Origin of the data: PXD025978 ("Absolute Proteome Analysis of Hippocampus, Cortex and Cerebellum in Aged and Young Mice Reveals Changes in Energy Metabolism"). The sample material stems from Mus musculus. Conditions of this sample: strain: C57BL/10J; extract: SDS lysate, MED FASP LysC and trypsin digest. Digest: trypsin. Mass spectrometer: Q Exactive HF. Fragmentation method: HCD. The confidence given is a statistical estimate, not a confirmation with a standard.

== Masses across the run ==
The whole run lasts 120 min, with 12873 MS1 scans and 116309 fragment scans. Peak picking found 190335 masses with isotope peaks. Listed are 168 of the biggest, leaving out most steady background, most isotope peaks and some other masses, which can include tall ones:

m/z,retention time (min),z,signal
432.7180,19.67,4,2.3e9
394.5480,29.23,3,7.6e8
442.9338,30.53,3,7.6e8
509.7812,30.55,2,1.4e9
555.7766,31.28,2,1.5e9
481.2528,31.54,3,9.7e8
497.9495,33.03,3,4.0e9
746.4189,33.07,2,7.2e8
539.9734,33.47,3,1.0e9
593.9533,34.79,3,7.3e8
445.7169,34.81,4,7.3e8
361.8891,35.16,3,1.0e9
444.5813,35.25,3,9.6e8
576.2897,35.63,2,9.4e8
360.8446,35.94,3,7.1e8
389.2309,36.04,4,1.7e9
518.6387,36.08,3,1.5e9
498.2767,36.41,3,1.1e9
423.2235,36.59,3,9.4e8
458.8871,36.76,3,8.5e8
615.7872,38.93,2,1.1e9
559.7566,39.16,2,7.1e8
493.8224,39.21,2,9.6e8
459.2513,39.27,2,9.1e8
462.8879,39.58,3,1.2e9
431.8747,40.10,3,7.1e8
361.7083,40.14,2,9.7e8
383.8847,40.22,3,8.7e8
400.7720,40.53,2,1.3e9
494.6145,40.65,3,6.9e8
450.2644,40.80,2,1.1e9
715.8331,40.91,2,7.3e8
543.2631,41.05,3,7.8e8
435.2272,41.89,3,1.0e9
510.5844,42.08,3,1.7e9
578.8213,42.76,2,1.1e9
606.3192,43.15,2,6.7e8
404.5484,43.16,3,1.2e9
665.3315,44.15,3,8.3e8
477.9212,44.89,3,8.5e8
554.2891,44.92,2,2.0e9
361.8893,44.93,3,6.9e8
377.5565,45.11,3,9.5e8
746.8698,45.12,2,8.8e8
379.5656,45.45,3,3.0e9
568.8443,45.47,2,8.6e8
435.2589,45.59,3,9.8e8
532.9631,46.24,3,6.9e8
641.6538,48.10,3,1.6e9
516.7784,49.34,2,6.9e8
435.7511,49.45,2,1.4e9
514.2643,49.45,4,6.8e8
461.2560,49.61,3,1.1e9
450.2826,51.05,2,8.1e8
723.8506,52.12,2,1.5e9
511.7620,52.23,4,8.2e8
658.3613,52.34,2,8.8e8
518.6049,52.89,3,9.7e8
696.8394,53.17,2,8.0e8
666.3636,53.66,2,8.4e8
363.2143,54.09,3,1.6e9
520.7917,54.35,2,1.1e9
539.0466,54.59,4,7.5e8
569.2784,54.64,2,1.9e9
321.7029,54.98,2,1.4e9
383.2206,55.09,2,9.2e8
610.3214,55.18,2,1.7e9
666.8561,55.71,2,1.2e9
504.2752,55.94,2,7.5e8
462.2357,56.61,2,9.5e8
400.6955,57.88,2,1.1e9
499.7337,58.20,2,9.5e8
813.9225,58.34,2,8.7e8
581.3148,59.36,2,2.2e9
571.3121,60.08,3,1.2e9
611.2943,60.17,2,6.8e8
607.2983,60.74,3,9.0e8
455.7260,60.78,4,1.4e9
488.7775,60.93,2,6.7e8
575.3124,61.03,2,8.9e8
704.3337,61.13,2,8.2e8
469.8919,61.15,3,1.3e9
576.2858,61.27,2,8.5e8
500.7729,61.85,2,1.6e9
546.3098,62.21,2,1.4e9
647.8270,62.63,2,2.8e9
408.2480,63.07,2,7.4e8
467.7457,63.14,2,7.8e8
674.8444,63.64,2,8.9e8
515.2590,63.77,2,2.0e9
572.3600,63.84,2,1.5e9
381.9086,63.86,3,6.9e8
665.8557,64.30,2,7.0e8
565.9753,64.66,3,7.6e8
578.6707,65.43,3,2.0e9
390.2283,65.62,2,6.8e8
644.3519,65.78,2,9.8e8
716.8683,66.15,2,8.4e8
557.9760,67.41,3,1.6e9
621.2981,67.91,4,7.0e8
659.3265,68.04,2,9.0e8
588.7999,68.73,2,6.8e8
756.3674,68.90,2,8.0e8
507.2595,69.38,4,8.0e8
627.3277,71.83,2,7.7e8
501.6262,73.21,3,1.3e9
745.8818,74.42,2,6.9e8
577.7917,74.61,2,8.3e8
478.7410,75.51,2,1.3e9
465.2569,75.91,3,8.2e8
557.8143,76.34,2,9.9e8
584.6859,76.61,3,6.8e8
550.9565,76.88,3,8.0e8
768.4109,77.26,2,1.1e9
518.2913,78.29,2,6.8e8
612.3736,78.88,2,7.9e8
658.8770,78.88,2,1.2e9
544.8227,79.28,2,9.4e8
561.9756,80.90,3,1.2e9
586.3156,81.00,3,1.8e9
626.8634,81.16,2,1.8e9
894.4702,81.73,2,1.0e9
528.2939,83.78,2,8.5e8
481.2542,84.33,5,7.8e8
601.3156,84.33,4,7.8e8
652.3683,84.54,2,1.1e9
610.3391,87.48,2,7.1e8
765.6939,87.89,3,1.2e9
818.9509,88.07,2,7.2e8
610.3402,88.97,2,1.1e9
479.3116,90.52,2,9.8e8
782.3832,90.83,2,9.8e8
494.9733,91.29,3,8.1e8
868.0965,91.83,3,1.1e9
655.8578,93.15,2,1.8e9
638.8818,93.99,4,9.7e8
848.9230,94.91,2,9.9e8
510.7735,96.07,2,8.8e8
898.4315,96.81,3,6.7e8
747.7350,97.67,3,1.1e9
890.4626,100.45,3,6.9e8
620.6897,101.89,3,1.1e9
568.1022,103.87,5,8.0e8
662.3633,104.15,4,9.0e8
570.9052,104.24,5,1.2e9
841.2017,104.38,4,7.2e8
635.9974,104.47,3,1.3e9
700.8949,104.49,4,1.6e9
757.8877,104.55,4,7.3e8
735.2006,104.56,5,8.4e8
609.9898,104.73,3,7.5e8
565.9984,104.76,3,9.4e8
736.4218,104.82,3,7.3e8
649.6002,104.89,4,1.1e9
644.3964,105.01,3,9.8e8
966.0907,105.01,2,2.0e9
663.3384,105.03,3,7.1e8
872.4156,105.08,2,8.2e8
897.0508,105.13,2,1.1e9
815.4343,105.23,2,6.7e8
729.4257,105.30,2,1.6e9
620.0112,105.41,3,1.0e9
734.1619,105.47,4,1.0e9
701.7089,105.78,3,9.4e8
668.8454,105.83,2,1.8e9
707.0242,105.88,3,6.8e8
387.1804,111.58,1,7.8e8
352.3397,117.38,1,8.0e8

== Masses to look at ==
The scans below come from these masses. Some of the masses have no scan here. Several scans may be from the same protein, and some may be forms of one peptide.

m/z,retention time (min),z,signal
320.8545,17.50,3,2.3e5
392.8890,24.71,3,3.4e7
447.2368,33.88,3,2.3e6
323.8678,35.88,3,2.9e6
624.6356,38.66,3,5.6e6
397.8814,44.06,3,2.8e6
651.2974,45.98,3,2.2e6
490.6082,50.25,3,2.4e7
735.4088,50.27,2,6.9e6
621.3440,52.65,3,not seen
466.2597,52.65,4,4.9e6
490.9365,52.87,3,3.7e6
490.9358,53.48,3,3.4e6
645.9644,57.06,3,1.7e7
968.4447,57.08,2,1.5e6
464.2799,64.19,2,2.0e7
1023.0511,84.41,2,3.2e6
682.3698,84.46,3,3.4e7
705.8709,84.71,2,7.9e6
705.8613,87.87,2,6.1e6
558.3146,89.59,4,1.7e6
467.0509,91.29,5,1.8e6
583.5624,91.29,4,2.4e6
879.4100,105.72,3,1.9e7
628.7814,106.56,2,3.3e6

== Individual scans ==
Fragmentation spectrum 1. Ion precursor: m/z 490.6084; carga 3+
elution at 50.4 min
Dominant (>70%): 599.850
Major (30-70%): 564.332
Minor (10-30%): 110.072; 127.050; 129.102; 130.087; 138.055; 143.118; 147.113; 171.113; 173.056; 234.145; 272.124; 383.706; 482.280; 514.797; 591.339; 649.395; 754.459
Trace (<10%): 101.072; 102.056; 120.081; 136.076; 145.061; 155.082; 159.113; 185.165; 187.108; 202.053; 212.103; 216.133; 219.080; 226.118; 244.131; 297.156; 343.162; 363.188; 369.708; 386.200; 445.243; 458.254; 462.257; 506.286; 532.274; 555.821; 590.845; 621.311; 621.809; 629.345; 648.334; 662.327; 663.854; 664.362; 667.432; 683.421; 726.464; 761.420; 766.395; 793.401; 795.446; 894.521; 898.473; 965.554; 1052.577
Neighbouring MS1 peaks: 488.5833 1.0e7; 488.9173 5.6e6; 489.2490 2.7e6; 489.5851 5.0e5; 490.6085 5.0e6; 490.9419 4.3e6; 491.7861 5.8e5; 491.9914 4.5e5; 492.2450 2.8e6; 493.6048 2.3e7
Peak identities:
- y1+ +K, 147.113
- y2+ +S, 234.145
- y4+ +PN, 445.243
- y5+ +S, 532.274
- y8++ +RIN, 458.254
- y9++ +I, 514.797
- y10++ +V, 564.332
- y11++ +A, 599.850
- b2+ +GD, 173.056
- b3+ +V, 272.124
- b4+ +A, 343.162
- y1-H2O+, 129.102
- y1-NH3+, 130.087
- y2-H2O+, 216.133
- y8-NH3+, 898.473
- y9-NH3++, 506.286
- y10-NH3++, 555.821
- y11-H2O++, 590.845
- y11-NH3++, 591.339
- a2+, 145.061
- a3+, 244.131
- VA-CO internal, 143.118
- VA internal, 171.113
- PN internal, 212.103
Likeliest peptide: GDVAVIRINSPNSK
Posterior probability: 0.99
Alternatives: none

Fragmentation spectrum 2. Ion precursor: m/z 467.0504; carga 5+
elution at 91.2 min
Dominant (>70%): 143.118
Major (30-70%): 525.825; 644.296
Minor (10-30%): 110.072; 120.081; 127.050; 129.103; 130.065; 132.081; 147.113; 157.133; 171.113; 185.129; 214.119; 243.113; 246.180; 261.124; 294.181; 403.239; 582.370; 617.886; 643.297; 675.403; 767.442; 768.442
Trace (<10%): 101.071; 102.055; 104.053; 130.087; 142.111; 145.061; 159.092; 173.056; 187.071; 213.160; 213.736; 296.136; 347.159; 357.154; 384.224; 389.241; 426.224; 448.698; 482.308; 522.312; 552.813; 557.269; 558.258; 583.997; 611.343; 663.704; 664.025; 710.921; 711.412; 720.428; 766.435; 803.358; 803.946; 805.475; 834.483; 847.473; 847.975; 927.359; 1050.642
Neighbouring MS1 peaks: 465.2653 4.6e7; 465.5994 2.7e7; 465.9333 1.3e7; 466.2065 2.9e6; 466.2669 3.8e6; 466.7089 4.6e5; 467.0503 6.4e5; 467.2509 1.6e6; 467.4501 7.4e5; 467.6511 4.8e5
Peak identities:
- y1+ +K, 147.113
- y2+ +V, 246.180
- y8++, 482.308
- y9+ +S, 1050.642
- y9++, 525.825
- y10++ +L, 582.370
- y11++ +A, 617.886
- y12++ +D, 675.403
- y13++ +A, 710.921
- y15++ +SW, 847.473
- b2+ +GL, 171.113
- y1-H2O+, 129.103
- y1-NH3+, 130.087
- a2+, 143.118
- GD-CO internal, 145.061
- AL-CO internal, 157.133
- GD internal, 173.056
- AL internal, 185.129
- AD internal, 187.071
- TGH internal, 296.136
- Imm-H, 110.072
- Imm-W, 159.092
Likeliest peptide: GLGDTGHSWADALSTIRLPHVK
Posterior probability: 0.99
Alternatives: none

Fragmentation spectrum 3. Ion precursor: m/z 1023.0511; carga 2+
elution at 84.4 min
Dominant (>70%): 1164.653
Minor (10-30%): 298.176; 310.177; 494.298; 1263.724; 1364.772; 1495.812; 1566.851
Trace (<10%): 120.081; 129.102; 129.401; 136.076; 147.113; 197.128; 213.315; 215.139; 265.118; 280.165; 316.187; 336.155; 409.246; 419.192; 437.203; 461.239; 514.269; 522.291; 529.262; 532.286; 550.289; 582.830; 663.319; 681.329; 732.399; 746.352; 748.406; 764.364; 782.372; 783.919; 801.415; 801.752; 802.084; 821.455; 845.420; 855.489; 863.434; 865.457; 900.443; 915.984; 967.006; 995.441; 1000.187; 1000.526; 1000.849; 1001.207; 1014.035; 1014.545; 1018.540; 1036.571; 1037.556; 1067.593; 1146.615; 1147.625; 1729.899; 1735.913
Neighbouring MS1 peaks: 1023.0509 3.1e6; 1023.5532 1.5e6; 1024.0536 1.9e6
Peak identities:
- y1+ +K, 147.113
- y2+ +Y, 310.177
- y3+ +V, 409.246
- y6+ +RQQ, 821.455
- y8+ +FV, 1067.593
- y9+ +P, 1164.653
- y9++, 582.830
- y10+ +V, 1263.724
- y11+ +T, 1364.772
- y12+ +M, 1495.812
- y12++, 748.406
- y13+ +A, 1566.851
- y13++, 783.919
- y14+ +Y, 1729.899
- y14++, 865.457
- y15++ +T, 915.984
- b2+ +LT, 215.139
- b3+ +T, 316.187
- b5+ +YA, 550.289
- b6+ +M, 681.329
- b7+ +T, 782.372
- b15+, 1735.913
- y1-H2O+, 129.102
- y9-NH3+, 1147.625
- b2-H2O+, 197.128
- b3-H2O+, 298.176
- b4-H2O+, 461.239
- b6-H2O+, 663.319
- b7-H2O+, 764.364
- b8-H2O+, 863.434
- a5+, 522.291
- p-H2O++, 1014.035
- p-NH3++, 1014.545
- TY internal, 265.118
- TYA internal, 336.155
- TTYA internal, 437.203
- Imm-F, 120.081
- Imm-Y, 136.076
Likeliest peptide: LTTYAMTVPFVRQQVYK
Posterior probability: 0.99
Alternatives: none

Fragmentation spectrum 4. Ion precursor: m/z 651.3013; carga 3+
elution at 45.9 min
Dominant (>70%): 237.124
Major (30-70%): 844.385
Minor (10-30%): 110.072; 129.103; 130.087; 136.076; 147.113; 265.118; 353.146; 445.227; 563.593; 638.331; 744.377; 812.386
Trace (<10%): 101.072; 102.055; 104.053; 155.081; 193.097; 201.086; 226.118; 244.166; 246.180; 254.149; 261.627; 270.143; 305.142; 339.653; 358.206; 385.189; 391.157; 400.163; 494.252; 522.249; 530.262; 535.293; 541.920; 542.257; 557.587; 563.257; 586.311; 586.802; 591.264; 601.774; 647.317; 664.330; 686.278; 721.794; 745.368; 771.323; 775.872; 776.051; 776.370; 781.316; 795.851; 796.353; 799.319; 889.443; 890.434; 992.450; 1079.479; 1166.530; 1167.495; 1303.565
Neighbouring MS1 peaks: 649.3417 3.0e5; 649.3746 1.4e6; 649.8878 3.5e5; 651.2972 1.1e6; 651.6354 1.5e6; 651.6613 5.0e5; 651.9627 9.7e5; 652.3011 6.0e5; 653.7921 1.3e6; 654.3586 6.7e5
Peak identities:
- y1+ +K, 147.113
- y2+ +V, 246.180
- y5+ +M[Oxidation]AA, 535.293
- y6+ +E, 664.330
- y8+ +PQ, 889.443
- y8++, 445.227
- y9+ +C, 992.450
- y10+ +S, 1079.479
- y11+ +S, 1166.530
- y12+ +H, 1303.565
- y15++ +GVM, 795.851
- y16++ +P, 844.385
- y16+++, 563.257
- b2+ +TY, 265.118
- y1-H2O+, 129.103
- y1-NH3+, 130.087
- y6-NH3+, 647.317
- y16-CH4SO++, 812.386
- a2+, 237.124
- PG internal, 155.081
- PQ internal, 226.118
- PGV internal, 254.149
- PGVM internal, 385.189
- PGVMH internal, 522.249
- Imm-Q, 101.072
- Imm-E, 102.055
- Imm-M, 104.053
- Imm-H, 110.072
- Imm-Y, 136.076
- y16+++ 13C, 563.593
- y15++ 13C, 796.353
Likeliest peptide: TYPGVMHSSCPQEM[Oxidation]AAVK
Posterior probability: 0.90
Alternatives: none

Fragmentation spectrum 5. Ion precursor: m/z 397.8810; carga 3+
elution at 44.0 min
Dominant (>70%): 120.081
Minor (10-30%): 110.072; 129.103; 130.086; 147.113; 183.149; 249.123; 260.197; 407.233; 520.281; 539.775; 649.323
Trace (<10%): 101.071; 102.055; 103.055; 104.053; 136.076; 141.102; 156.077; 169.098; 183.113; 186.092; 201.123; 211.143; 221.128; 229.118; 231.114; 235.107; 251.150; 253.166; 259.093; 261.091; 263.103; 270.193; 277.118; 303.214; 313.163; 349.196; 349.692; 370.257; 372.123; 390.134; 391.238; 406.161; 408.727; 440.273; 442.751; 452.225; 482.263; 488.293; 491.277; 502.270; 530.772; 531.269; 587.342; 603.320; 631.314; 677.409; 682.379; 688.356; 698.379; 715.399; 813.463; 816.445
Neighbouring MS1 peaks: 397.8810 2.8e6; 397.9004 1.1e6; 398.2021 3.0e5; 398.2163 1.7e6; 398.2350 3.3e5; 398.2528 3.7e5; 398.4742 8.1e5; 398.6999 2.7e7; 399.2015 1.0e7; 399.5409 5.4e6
Peak identities:
- y1+ +K, 147.113
- y2+ +R, 303.214
- y3+ +H, 440.273
- y4+ +F, 587.342
- y5+ +Q, 715.399
- y6+ +T, 816.445
- y6++, 408.727
- y7++ +F, 482.263
- y8++ +D, 539.775
- b2+ +LD, 229.118
- y1-H2O+, 129.103
- y1-NH3+, 130.086
- y5-NH3+, 698.379
- y5-NH3++, 349.692
- y8-H2O++, 530.772
- a2+, 201.123
- FT-CO internal, 221.128
- FT-H2O internal, 231.114
- DF-CO internal, 235.107
- FT internal, 249.123
- DF internal, 263.103
- Imm-Q, 101.071
- Imm-H, 110.072
- Imm-F, 120.081
- y8-H2O++ 13C, 531.269
Likeliest peptide: LDFTQFHRK
Posterior probability: 0.99
Alternatives: none

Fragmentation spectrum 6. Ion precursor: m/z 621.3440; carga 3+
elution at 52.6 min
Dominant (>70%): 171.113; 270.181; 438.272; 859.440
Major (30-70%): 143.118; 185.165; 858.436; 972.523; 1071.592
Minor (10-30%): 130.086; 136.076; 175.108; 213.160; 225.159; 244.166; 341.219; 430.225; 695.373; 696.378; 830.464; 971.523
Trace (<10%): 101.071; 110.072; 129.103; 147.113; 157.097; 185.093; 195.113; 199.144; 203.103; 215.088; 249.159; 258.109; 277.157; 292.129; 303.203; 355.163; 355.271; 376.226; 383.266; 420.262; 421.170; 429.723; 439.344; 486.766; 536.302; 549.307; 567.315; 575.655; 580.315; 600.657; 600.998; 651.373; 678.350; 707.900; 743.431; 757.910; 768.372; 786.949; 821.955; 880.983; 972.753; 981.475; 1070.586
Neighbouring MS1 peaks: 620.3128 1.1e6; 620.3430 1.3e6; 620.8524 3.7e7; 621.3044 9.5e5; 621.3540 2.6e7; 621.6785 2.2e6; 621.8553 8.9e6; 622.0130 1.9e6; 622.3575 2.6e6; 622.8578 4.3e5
Peak identities:
- y1+ +K, 147.113
- y3+ +GV, 303.203
- y5+ +NY, 580.315
- y7+ +HI, 830.464
- y11++, 651.373
- y13++ +AL, 743.431
- y14++ +S, 786.949
- y16++ +TS, 880.983
- b2+ +TT, 203.103
- y1-H2O+, 129.103
- y1-NH3+, 130.086
- y9-NH3+, 1070.586
- y15-NH3++, 821.955
- b2-H2O+, 185.093
- a2+, 175.108
- Imm-H, 110.072
- Imm-Y, 136.076
Likeliest peptide: TTSSALLTRTHINYGVK
Posterior probability: 0.90
Alternatives: none

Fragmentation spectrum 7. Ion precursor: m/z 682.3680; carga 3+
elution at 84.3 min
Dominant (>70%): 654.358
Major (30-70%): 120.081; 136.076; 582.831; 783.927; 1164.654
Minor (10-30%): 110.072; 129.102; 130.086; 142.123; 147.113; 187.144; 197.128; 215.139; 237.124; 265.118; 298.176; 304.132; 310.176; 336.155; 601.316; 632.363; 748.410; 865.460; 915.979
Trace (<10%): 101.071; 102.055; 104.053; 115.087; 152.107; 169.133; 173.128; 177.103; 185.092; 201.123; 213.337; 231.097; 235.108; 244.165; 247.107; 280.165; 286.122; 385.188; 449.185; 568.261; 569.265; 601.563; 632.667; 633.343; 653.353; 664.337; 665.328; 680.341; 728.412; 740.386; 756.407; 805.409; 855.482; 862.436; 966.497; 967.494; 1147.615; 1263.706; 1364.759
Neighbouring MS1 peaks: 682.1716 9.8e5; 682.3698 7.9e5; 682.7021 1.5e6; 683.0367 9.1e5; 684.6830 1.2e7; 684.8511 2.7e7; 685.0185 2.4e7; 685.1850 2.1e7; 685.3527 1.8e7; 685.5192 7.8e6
Same neutral mass as scan 3, at another charge and at about the same time. Shared peaks include that scan's y9+, y9++, y10+, y11+, y12++, y13++, y14++ and y15++.
Peak identities:
- y1+ +K, 147.113
- y2+ +Y, 310.176
- y9+, 1164.654
- y9++, 582.831
- y10+ +V, 1263.706
- y10++, 632.363
- y11+ +T, 1364.759
- y12++ +M, 748.410
- y13++ +A, 783.927
- y14++ +Y, 865.460
- y15++ +T, 915.979
- y16++ +T, 966.497
- b2+ +LT, 215.139
- y1-H2O+, 129.102
- y1-NH3+, 130.086
- y9-NH3+, 1147.615
- b2-H2O+, 197.128
- b3-H2O+, 298.176
- a2+, 187.144
- TV-CO internal, 173.128
- TV internal, 201.123
- YA internal, 235.108
- TY-CO internal, 237.124
- TY-H2O internal, 247.107
- TY internal, 265.118
- AMT-H2O internal, 286.122
- AMT internal, 304.132
- TYA internal, 336.155
- Imm-Q, 101.071
- Imm-M, 104.053
- Imm-F, 120.081
- Imm-Y, 136.076
Likeliest peptide: LTTYAMTVPFVRQQVYK
Posterior probability: 0.99
Alternatives: none

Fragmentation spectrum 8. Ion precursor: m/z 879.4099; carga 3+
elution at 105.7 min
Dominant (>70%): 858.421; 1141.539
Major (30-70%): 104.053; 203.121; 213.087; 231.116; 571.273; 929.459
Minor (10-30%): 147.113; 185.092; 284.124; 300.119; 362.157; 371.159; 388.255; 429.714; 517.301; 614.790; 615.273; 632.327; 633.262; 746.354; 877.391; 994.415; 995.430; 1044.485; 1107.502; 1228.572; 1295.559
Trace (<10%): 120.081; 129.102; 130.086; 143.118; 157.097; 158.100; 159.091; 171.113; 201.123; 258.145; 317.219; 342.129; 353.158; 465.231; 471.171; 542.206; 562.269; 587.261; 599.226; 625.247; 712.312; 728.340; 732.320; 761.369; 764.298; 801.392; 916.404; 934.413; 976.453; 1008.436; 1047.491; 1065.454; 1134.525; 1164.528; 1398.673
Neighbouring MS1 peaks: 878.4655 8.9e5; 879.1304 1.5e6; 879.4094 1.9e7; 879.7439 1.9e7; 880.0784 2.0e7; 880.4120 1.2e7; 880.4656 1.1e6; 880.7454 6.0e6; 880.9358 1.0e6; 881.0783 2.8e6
Peak identities:
- y1+ +K, 147.113
- y3+ +GI, 317.219
- y4+ +A, 388.255
- y5+ +E, 517.301
- y6+ +D, 632.327
- y7+ +E, 761.369
- y8+ +P, 858.421
- y8++, 429.714
- y9+ +A, 929.459
- y9++, 465.231
- y10+ +D, 1044.485
- y11+ +P, 1141.539
- y11++, 571.273
- y12+ +S, 1228.572
- y12++, 614.790
- y14+ +GL, 1398.673
- b2+ +MV, 231.116
- b3+ +M, 362.157
- b6+ +PSW, 732.320
- b8+ +FD, 994.415
- b9+ +L, 1107.502
- b11+ +MG, 1295.559
- y1-H2O+, 129.102
- y1-NH3+, 130.086
- y11-H2O++, 562.269
- a2+, 203.121
- GL-CO internal, 143.118
- PS-CO internal, 157.097
- GL internal, 171.113
- PS internal, 185.092
- LS internal, 201.123
- PD internal, 213.087
- GLS internal, 258.145
- PDA internal, 284.124
- SPD internal, 300.119
- PED internal, 342.129
- SPDA internal, 371.159
- PEDE internal, 471.171
- PEDEA internal, 542.206
- PDAPED internal, 625.247
- PSWFDL internal, 746.354
- Imm-M, 104.053
- Imm-F, 120.081
- Imm-W, 159.091
Likeliest peptide: MVMPSWFDLMGLSPDAPEDEAGIK
Posterior probability: 0.99
Alternatives: none

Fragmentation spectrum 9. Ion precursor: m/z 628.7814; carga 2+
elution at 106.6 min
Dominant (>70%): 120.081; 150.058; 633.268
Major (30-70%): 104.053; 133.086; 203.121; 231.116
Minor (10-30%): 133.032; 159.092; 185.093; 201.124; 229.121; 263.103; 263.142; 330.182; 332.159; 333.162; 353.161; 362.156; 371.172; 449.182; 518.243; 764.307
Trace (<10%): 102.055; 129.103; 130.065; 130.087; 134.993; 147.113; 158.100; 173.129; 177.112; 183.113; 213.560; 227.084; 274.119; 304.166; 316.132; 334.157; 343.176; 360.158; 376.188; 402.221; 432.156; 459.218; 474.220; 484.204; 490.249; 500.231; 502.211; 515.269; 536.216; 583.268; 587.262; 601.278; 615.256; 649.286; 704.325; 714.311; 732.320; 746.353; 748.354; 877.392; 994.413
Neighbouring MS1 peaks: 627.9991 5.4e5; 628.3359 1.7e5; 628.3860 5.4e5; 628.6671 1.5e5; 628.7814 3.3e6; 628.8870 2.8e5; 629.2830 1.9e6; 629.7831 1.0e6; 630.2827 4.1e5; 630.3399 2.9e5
Relative to scan 8, this peptide measures about 1379.66 Da lighter. The peaks in common include scan 8's b2+, b3+, b6+ and b8+.
Peak identities:
- y1+ +M, 150.058
- y2+ +L, 263.142
- b2+ +MV, 231.116
- b3+ +M, 362.156
- b6+ +PSW, 732.320
- b8+ +FD, 994.413
- y3-H2O+, 360.158
- y7-H2O+, 877.392
- b6-H2O+, 714.311
- a2+, 203.121
- a3+, 334.157
- a6+, 704.325
- PS internal, 185.093
- FD internal, 263.103
- SW internal, 274.119
- MPS internal, 316.132
- PSW-H2O internal, 353.161
- PSW internal, 371.172
- FDL internal, 376.188
- WFD internal, 449.182
- MPSW internal, 502.211
- PSWF internal, 518.243
- SWFD internal, 536.216
- PSWFD internal, 633.268
- PSWFDL internal, 746.353
- Imm-M, 104.053
- Imm-F, 120.081
- Imm-W, 159.092
Likeliest peptide: MVMPSWFDLM
Posterior probability: 0.99
Alternatives: none

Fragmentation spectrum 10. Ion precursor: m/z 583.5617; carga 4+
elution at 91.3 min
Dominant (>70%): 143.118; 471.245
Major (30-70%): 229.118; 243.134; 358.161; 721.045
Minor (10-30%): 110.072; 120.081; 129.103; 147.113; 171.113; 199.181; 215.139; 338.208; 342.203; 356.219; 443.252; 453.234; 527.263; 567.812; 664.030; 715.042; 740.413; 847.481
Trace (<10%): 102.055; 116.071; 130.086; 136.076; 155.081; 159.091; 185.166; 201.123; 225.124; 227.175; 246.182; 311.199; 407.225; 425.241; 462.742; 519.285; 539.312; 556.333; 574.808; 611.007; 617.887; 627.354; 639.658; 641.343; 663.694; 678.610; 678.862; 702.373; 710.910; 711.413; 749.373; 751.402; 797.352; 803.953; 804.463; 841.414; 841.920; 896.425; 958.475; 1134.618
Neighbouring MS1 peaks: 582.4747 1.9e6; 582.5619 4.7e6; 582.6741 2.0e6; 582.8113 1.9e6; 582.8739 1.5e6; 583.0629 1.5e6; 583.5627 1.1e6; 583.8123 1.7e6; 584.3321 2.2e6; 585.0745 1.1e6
Same neutral mass as scan 2, at another charge and at about the same time. The peaks in common include that scan's b2+, y1+, y2+, y11++, y13++ and y15++.
Peak identities:
- y1+ +K, 147.113
- y2+ +V, 246.182
- y11++, 617.887
- y13++ +AD, 710.910
- y14++ +W, 803.953
- y15++ +S, 847.481
- y16+++ +H, 611.007
- y18+++ +TG, 663.694
- y20+++ +GD, 721.045
- b2+ +GL, 171.113
- y1-H2O+, 129.103
- y1-NH3+, 130.086
- a2+, 143.118
- Imm-H, 110.072
- Imm-W, 159.091
- y18+++ 13C, 664.030
- y13++ 13C, 711.413
Likeliest peptide: GLGDTGHSWADALSTIRLPHVK
Posterior probability: 0.90
Alternatives: none

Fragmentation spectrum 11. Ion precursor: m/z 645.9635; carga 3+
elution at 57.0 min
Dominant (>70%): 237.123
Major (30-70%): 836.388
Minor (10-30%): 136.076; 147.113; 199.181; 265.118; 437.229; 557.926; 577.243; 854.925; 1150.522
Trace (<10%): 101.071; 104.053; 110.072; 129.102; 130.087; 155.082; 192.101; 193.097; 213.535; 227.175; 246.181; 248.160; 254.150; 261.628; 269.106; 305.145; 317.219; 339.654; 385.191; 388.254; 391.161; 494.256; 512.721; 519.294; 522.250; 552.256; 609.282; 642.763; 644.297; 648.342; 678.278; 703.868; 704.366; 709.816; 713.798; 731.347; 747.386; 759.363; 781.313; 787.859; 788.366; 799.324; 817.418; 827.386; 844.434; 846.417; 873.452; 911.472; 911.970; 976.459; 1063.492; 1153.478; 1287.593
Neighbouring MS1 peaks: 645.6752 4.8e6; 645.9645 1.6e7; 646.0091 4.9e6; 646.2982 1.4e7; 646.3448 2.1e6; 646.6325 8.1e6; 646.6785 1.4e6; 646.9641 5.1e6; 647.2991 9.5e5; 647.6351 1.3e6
Compared with scan 4, this peptide measures about 16.01 Da lighter. The peaks in common include that scan's b2+, y1+ and y2+. Moved by the same mass, divided by the ion's charge: scan 4's y8++ to 437.229, y9+ to 976.459, y11+ to 1150.522, y15++ to 787.859, y16++ to 836.388.
Peak identities:
- y1+ +K, 147.113
- y2+ +V, 246.181
- y3+ +A, 317.219
- y4+ +A, 388.254
- y5+ +M, 519.294
- y6+ +E, 648.342
- y8+ +PQ, 873.452
- y8++, 437.229
- y9+ +C, 976.459
- y10+ +S, 1063.492
- y11+ +S, 1150.522
- y12+ +H, 1287.593
- y12++, 644.297
- y13++ +M, 709.816
- y15++ +GV, 787.859
- y16++ +P, 836.388
- y16+++, 557.926
- b2+ +TY, 265.118
- y1-H2O+, 129.102
- y1-NH3+, 130.087
- y16-H2O++, 827.386
- a2+, 237.123
- PG internal, 155.082
- PGV internal, 254.150
- MH internal, 269.106
- PGVM internal, 385.191
- PGVMH internal, 522.250
- PGVMHS internal, 609.282
- Imm-Q, 101.071
- Imm-M, 104.053
- Imm-H, 110.072
- Imm-Y, 136.076
- y15++ 13C, 788.366
Likeliest peptide: TYPGVMHSSCPQEMAAVK
Posterior probability: 0.99
Alternatives: none

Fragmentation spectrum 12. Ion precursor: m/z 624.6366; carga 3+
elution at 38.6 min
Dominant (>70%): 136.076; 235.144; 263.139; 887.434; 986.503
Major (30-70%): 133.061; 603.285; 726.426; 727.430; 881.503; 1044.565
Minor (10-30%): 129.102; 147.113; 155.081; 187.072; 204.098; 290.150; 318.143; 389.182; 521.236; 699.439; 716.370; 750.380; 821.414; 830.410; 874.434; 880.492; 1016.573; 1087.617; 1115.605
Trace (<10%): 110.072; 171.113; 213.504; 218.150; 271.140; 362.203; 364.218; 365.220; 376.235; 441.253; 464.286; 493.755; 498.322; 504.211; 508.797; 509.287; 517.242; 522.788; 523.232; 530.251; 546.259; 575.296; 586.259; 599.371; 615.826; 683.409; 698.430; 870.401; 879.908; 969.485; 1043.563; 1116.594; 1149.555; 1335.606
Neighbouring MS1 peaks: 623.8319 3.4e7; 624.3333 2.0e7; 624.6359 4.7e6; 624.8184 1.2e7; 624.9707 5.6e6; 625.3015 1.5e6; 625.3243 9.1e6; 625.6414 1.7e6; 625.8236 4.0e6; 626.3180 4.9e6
Peak identities:
- y1+ +K, 147.113
- y2+ +A, 218.150
- y3+ +F, 365.220
- y4+ +V, 464.286
- y7+ +GND, 750.380
- y8+ +A, 821.414
- y13+, 1335.606
- y17++, 879.908
- b2+ +LG, 171.113
- y1-H2O+, 129.102
- y11-H2O++, 546.259
- b10-H2O++, 517.242
- Imm-H, 110.072
Likeliest peptide: LGTQHPESNSAGNDVFAK
Posterior probability: 0.90
Alternatives: none

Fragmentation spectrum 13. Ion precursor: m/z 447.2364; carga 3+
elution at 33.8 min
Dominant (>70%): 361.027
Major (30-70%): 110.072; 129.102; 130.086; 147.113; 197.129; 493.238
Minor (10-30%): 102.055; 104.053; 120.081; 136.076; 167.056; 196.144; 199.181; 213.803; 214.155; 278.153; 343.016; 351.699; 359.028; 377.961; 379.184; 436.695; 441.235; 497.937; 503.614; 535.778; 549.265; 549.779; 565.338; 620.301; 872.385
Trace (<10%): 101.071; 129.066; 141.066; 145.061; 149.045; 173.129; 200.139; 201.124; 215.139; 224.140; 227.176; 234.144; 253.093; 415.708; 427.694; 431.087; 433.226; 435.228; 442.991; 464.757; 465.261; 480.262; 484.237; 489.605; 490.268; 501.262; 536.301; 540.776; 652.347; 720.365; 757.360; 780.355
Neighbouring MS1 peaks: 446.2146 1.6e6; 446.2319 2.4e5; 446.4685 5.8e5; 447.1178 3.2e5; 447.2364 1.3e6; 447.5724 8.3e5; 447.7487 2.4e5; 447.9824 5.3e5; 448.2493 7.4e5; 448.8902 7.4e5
Peak identities:
- y1+ +K, 147.113
- y2+ +S, 234.144
- y5+ +NNS, 549.265
- y6+ +A, 620.301
- y7+ +H, 757.360
- y7++, 379.184
- y8+ +D, 872.385
- y8++, 436.695
- y9++ +L, 493.238
- y10++ +L, 549.779
- y1-H2O+, 129.102
- y1-NH3+, 130.086
- y8-H2O++, 427.694
- y9-H2O++, 484.237
- y10-H2O++, 540.776
- b2-H2O+, 224.140
- b5-H2O+, 565.338
- b6-H2O++, 351.699
- b9-H2O++, 501.262
- a1+, 101.071
- a2+, 214.155
- p-H2O+++, 441.235
- LL-CO internal, 199.181
- LL internal, 227.176
- DH internal, 253.093
- Imm-H, 110.072
Likeliest peptide: QLLLDHANNSSK
Posterior probability: 0.99
Alternatives: none

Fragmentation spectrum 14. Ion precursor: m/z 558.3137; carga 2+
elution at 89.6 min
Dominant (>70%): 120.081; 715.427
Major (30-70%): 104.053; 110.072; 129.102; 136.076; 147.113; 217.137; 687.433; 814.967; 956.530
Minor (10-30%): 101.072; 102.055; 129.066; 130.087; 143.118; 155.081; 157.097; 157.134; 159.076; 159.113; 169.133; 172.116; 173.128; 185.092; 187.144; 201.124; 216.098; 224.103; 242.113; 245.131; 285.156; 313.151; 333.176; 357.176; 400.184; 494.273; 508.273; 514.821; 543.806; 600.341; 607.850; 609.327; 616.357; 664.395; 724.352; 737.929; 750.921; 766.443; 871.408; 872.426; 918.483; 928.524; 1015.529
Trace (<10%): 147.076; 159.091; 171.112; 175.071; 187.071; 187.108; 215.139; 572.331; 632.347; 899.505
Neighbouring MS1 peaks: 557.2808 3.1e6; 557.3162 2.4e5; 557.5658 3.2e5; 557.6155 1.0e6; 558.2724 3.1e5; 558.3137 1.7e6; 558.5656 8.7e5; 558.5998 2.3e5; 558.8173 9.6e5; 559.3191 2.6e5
Peak identities: nothing assigned
Likeliest peptide: unidentified

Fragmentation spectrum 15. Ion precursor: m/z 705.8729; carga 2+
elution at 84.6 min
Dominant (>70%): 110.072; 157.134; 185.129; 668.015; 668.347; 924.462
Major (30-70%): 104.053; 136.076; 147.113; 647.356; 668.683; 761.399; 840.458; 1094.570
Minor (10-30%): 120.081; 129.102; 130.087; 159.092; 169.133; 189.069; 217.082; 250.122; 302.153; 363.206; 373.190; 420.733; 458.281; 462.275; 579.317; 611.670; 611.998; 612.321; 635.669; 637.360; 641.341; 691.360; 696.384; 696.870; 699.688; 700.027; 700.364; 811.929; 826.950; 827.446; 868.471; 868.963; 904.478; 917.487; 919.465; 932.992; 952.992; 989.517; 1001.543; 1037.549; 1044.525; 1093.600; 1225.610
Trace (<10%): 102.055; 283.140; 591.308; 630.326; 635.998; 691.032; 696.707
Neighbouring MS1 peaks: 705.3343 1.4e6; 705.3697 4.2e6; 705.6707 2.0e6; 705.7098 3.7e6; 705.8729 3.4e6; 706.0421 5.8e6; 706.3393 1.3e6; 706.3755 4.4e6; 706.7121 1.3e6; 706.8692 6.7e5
Peak identities:
- y1+ +K, 147.113
- y2+ +C, 250.122
- y3+ +L, 363.206
- y4+ +V, 462.275
- y6+ +GQ, 647.356
- y7+ +N, 761.399
- y8+ +Y, 924.462
- y9+ +L, 1037.549
- y10+ +G, 1094.570
- y11+ +M, 1225.610
- b2+ +AL, 185.129
- b4+ +MG, 373.190
- y1-H2O+, 129.102
- y1-NH3+, 130.087
- y6-NH3+, 630.326
- a2+, 157.134
- MG internal, 189.069
- LMG internal, 302.153
- Imm-M, 104.053
- Imm-Y, 136.076
Likeliest peptide: ALMGLYNGQVLCK isolated at M+1
Posterior probability: 0.99
Alternatives: none

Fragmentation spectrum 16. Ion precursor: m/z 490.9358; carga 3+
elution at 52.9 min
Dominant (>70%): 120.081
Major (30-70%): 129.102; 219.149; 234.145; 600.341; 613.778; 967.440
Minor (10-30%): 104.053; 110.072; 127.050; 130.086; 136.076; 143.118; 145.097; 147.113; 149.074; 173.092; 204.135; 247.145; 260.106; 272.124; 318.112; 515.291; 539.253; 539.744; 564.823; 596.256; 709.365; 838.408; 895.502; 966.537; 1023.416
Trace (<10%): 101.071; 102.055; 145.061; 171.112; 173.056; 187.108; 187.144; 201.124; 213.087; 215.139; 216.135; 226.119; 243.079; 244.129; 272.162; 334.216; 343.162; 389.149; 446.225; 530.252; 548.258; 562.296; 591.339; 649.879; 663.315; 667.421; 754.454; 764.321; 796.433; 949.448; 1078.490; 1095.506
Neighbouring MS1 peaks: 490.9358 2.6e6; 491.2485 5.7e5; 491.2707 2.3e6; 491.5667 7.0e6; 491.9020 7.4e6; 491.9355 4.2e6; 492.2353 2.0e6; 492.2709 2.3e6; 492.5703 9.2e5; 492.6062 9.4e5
Compared with scan 1, the neutral mass is about 0.98 Da heavier. The peaks in common include that scan's b2+, b3+, b4+, y1+ and y2+. Shifted by that mass, divided by the ion's charge: scan 1's y4+ to 446.225, y9++ to 515.291, y10++ to 564.823, y11++ to 600.341.
Peak identities:
- y1+ +K, 147.113
- y2+ +S, 234.145
- y4+ +PN[Deamidated], 446.225
- y9++, 515.291
- y10++ +V, 564.823
- y11++ +A, 600.341
- y12++ +V, 649.879
- b2+ +GD, 173.056
- b3+ +V, 272.124
- b4+ +A, 343.162
- y1-H2O+, 129.102
- y1-NH3+, 130.086
- y2-H2O+, 216.135
- y11-H2O++, 591.339
- a2+, 145.061
- a3+, 244.129
Likeliest peptide: GDVAVIRINSPN[Deamidated]SK
Posterior probability: 0.98
Alternatives: none

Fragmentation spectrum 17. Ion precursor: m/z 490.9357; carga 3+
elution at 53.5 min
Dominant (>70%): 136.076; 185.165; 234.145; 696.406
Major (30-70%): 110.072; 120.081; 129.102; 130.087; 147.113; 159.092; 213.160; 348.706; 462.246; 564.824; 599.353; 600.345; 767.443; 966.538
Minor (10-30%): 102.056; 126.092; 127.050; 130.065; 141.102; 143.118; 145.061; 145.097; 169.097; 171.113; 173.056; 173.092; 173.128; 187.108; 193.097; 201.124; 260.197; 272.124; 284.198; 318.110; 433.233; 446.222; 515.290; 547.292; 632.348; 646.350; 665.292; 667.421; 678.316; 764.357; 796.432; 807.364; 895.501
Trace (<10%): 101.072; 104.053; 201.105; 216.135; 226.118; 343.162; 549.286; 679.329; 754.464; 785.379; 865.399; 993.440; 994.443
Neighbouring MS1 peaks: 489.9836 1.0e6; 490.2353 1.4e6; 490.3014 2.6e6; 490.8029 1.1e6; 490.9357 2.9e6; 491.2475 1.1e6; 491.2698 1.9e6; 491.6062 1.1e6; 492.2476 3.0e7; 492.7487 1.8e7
Same precursor as scan 16. The peaks in common include that scan's b3+, b4+, y1+, y2+, y4+, y9++, y10++ and y11++.
Peak identities:
- y1+ +K, 147.113
- y2+ +S, 234.145
- y4+ +PN[Deamidated], 446.222
- y9++, 515.290
- y10++ +V, 564.824
- y11++ +A, 600.345
- b2+ +GD, 173.056
- b3+ +V, 272.124
- b4+ +A, 343.162
- y1-H2O+, 129.102
- y1-NH3+, 130.087
- y2-H2O+, 216.135
- a2+, 145.061
- AVI internal, 284.198
Likeliest peptide: GDVAVIRINSPN[Deamidated]SK
Posterior probability: 0.95
Alternatives: none

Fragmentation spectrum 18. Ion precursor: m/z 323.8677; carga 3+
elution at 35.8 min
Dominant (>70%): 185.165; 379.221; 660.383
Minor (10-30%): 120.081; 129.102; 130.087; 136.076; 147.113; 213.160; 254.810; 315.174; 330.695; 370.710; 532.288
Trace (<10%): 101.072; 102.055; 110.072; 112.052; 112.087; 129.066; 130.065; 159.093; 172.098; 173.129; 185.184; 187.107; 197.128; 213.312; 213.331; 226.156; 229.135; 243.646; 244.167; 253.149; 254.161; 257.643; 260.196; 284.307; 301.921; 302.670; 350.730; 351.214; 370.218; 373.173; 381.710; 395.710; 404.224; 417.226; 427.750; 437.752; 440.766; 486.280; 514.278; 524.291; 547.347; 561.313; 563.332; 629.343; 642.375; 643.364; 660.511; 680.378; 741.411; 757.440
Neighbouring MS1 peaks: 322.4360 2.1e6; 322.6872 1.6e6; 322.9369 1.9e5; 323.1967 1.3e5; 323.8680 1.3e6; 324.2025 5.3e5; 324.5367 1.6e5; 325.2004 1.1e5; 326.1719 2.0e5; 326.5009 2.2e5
Peak identities:
- y1+ +K, 147.113
- y2+ +P, 244.167
- y4+ +RY, 563.332
- y5+ +P, 660.383
- y5++, 330.695
- y6+ +P, 757.440
- y6++, 379.221
- y6+++, 253.149
- b2+ +LV, 213.160
- y1-H2O+, 129.102
- y1-NH3+, 130.087
- y2-H2O+, 226.156
- y6-NH3++, 370.710
- a2+, 185.165
- VP internal, 197.128
- PR internal, 254.161
- PPR internal, 351.214
- PRY internal, 417.226
- PPRY internal, 514.278
- Imm-R-NH3, 112.087
- Imm-Y, 136.076
Likeliest peptide: LVPPRYPK
Posterior probability: 0.98
Alternatives: none

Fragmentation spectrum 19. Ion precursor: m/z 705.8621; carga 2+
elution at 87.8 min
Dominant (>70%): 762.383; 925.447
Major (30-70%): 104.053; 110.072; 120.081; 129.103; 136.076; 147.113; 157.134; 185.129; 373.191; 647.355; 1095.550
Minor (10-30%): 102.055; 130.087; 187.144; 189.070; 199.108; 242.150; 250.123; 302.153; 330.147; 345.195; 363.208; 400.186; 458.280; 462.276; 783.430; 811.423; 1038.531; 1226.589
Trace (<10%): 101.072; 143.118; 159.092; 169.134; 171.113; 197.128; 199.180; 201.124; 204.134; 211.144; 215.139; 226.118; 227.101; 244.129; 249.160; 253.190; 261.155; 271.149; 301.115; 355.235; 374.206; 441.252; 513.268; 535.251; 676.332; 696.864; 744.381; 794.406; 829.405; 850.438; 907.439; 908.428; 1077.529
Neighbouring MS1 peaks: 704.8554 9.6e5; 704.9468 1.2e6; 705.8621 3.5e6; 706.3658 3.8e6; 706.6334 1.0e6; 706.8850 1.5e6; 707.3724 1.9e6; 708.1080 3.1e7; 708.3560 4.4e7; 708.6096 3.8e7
Peak identities:
- y1+ +K, 147.113
- y2+ +C, 250.123
- y3+ +L, 363.208
- y4+ +V, 462.276
- y6+ +GQ, 647.355
- y7+ +N[Deamidated], 762.383
- y8+ +Y, 925.447
- y9+ +L, 1038.531
- y10+ +G, 1095.550
- y11+ +M, 1226.589
- b2+ +AL, 185.129
- b4+ +MG, 373.191
- y1-H2O+, 129.103
- y1-NH3+, 130.087
- y3-H2O+, 345.195
- y8-NH3+, 908.428
- a2+, 157.134
- GL-CO internal, 143.118
- GL internal, 171.113
- MG internal, 189.070
- N[Deamidated]GQ internal, 301.115
- LMG internal, 302.153
- N[Deamidated]GQV internal, 400.186
- Imm-Q, 101.072
- Imm-M, 104.053
- Imm-Y, 136.076
Likeliest peptide: ALMGLYN[Deamidated]GQVLCK
Posterior probability: 0.99
Alternatives: none

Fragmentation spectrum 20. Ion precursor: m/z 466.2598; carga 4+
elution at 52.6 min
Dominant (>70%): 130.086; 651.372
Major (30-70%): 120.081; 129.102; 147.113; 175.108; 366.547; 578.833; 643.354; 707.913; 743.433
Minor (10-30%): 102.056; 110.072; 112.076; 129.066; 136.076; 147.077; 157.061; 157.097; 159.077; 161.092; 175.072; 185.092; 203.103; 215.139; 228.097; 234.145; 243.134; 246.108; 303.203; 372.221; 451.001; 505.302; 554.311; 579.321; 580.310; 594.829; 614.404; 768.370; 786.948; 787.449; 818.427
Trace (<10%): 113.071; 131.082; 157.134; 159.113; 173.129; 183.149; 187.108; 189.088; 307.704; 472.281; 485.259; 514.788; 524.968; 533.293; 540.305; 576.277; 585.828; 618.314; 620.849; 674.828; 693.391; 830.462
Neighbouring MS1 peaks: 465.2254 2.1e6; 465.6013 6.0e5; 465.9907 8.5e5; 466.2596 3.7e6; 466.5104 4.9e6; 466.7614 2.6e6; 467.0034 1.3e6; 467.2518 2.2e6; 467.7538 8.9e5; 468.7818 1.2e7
The same neutral mass as scan 6, at another charge and at about the same time. The peaks in common include scan 6's b2+, y1+, y3+, y5+, y7+, y11++, y13++ and y14++.
Peak identities:
- y1+ +K, 147.113
- y3+ +GV, 303.203
- y5+ +NY, 580.310
- y6+ +I, 693.391
- y7+ +H, 830.462
- y10++ +TRT, 594.829
- y11++ +L, 651.372
- y12++ +L, 707.913
- y12+++, 472.281
- y13++ +A, 743.433
- y14++ +S, 786.948
- y14+++, 524.968
- b2+ +TT, 203.103
- y1-H2O+, 129.102
- y1-NH3+, 130.086
- y10-H2O++, 585.828
- b2-H2O+, 185.092
- a2+, 175.108
- SA-CO internal, 131.082
- SS-CO internal, 147.077
- SS-H2O internal, 157.061
- GV internal, 157.097
- SA internal, 159.077
- TS-CO internal, 161.092
- SS internal, 175.072
- TS internal, 189.088
- LT internal, 215.139
- SSA-H2O internal, 228.097
- SSA internal, 246.108
- Imm-H, 110.072
- Imm-Y, 136.076
- y14++ 13C, 787.449
Likeliest peptide: TTSSALLTRTHINYGVK
Posterior probability: 0.99
Alternatives: none

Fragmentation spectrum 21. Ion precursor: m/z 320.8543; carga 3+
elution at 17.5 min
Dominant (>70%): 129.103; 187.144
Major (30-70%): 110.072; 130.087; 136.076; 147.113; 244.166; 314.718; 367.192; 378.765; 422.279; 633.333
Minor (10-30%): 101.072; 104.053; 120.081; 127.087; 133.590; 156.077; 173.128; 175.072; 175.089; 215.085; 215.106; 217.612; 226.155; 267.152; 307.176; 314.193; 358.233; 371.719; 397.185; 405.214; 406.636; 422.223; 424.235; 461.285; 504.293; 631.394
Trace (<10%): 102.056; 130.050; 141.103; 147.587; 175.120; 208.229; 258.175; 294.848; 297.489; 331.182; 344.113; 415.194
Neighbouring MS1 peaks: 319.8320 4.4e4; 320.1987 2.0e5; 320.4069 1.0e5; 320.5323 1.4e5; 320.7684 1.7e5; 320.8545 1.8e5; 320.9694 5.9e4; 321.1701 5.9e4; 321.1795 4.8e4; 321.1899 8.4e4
Peak identities: nothing assigned
Likeliest peptide: not identified

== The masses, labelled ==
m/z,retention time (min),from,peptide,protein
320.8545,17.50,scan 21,unassigned,-
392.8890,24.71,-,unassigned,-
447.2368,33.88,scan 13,QLLLDHANNSSK,Hadha
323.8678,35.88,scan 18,LVPPRYPK,Clic6
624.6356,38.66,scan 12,LGTQHPESNSAGNDVFAK,Clic6
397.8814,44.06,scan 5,LDFTQFHRK,Ctif
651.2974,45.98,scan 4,TYPGVMHSSCPQEM[Oxidation]AAVK,Lypla2
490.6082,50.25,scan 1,GDVAVIRINSPNSK,Hadha
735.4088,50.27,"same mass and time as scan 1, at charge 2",GDVAVIRINSPNSK,Hadha
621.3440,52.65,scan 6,TTSSALLTRTHINYGVK,Hadha
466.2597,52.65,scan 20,TTSSALLTRTHINYGVK,Hadha
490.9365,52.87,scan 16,GDVAVIRINSPN[Deamidated]SK,Hadha
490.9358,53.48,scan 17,GDVAVIRINSPN[Deamidated]SK,Hadha
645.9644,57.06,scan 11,TYPGVMHSSCPQEMAAVK,Lypla2
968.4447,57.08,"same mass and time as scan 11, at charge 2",TYPGVMHSSCPQEMAAVK,Lypla2
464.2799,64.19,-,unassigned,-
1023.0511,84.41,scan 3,LTTYAMTVPFVRQQVYK,Hadha
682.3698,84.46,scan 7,LTTYAMTVPFVRQQVYK,Hadha
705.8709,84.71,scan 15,ALMGLYNGQVLCK isolated at M+1,Hadha
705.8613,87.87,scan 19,ALMGLYN[Deamidated]GQVLCK,Hadha
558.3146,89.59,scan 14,unassigned,-
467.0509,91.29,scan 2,GLGDTGHSWADALSTIRLPHVK,Lypla2
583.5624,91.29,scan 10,GLGDTGHSWADALSTIRLPHVK,Lypla2
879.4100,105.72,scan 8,MVMPSWFDLMGLSPDAPEDEAGIK,Lypla2
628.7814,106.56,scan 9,MVMPSWFDLM,Lypla2

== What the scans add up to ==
- Scans 1, 3, 6, 7, 13, 15, 16, 17, 19 and 20: 5 peptides of Trifunctional enzyme subunit alpha, mitochondrial (Hadha, Q8BMS1). These scans cover residues 30-60, 268-284, 338-350 and 748-759 of its 763 residues.
- Scans 2, 4, 8, 9, 10 and 11: 4 peptides of Acyl-protein thioesterase 2 (Lypla2, Q9WTL7). These scans cover residues 32-53, 70-93 and 204-221 of its 231 residues.
- Scans 12 and 18: 2 peptides of Chloride intracellular channel protein 6 (Clic6, Q8BHB9). These scans cover residues 443-468 of its 596 residues.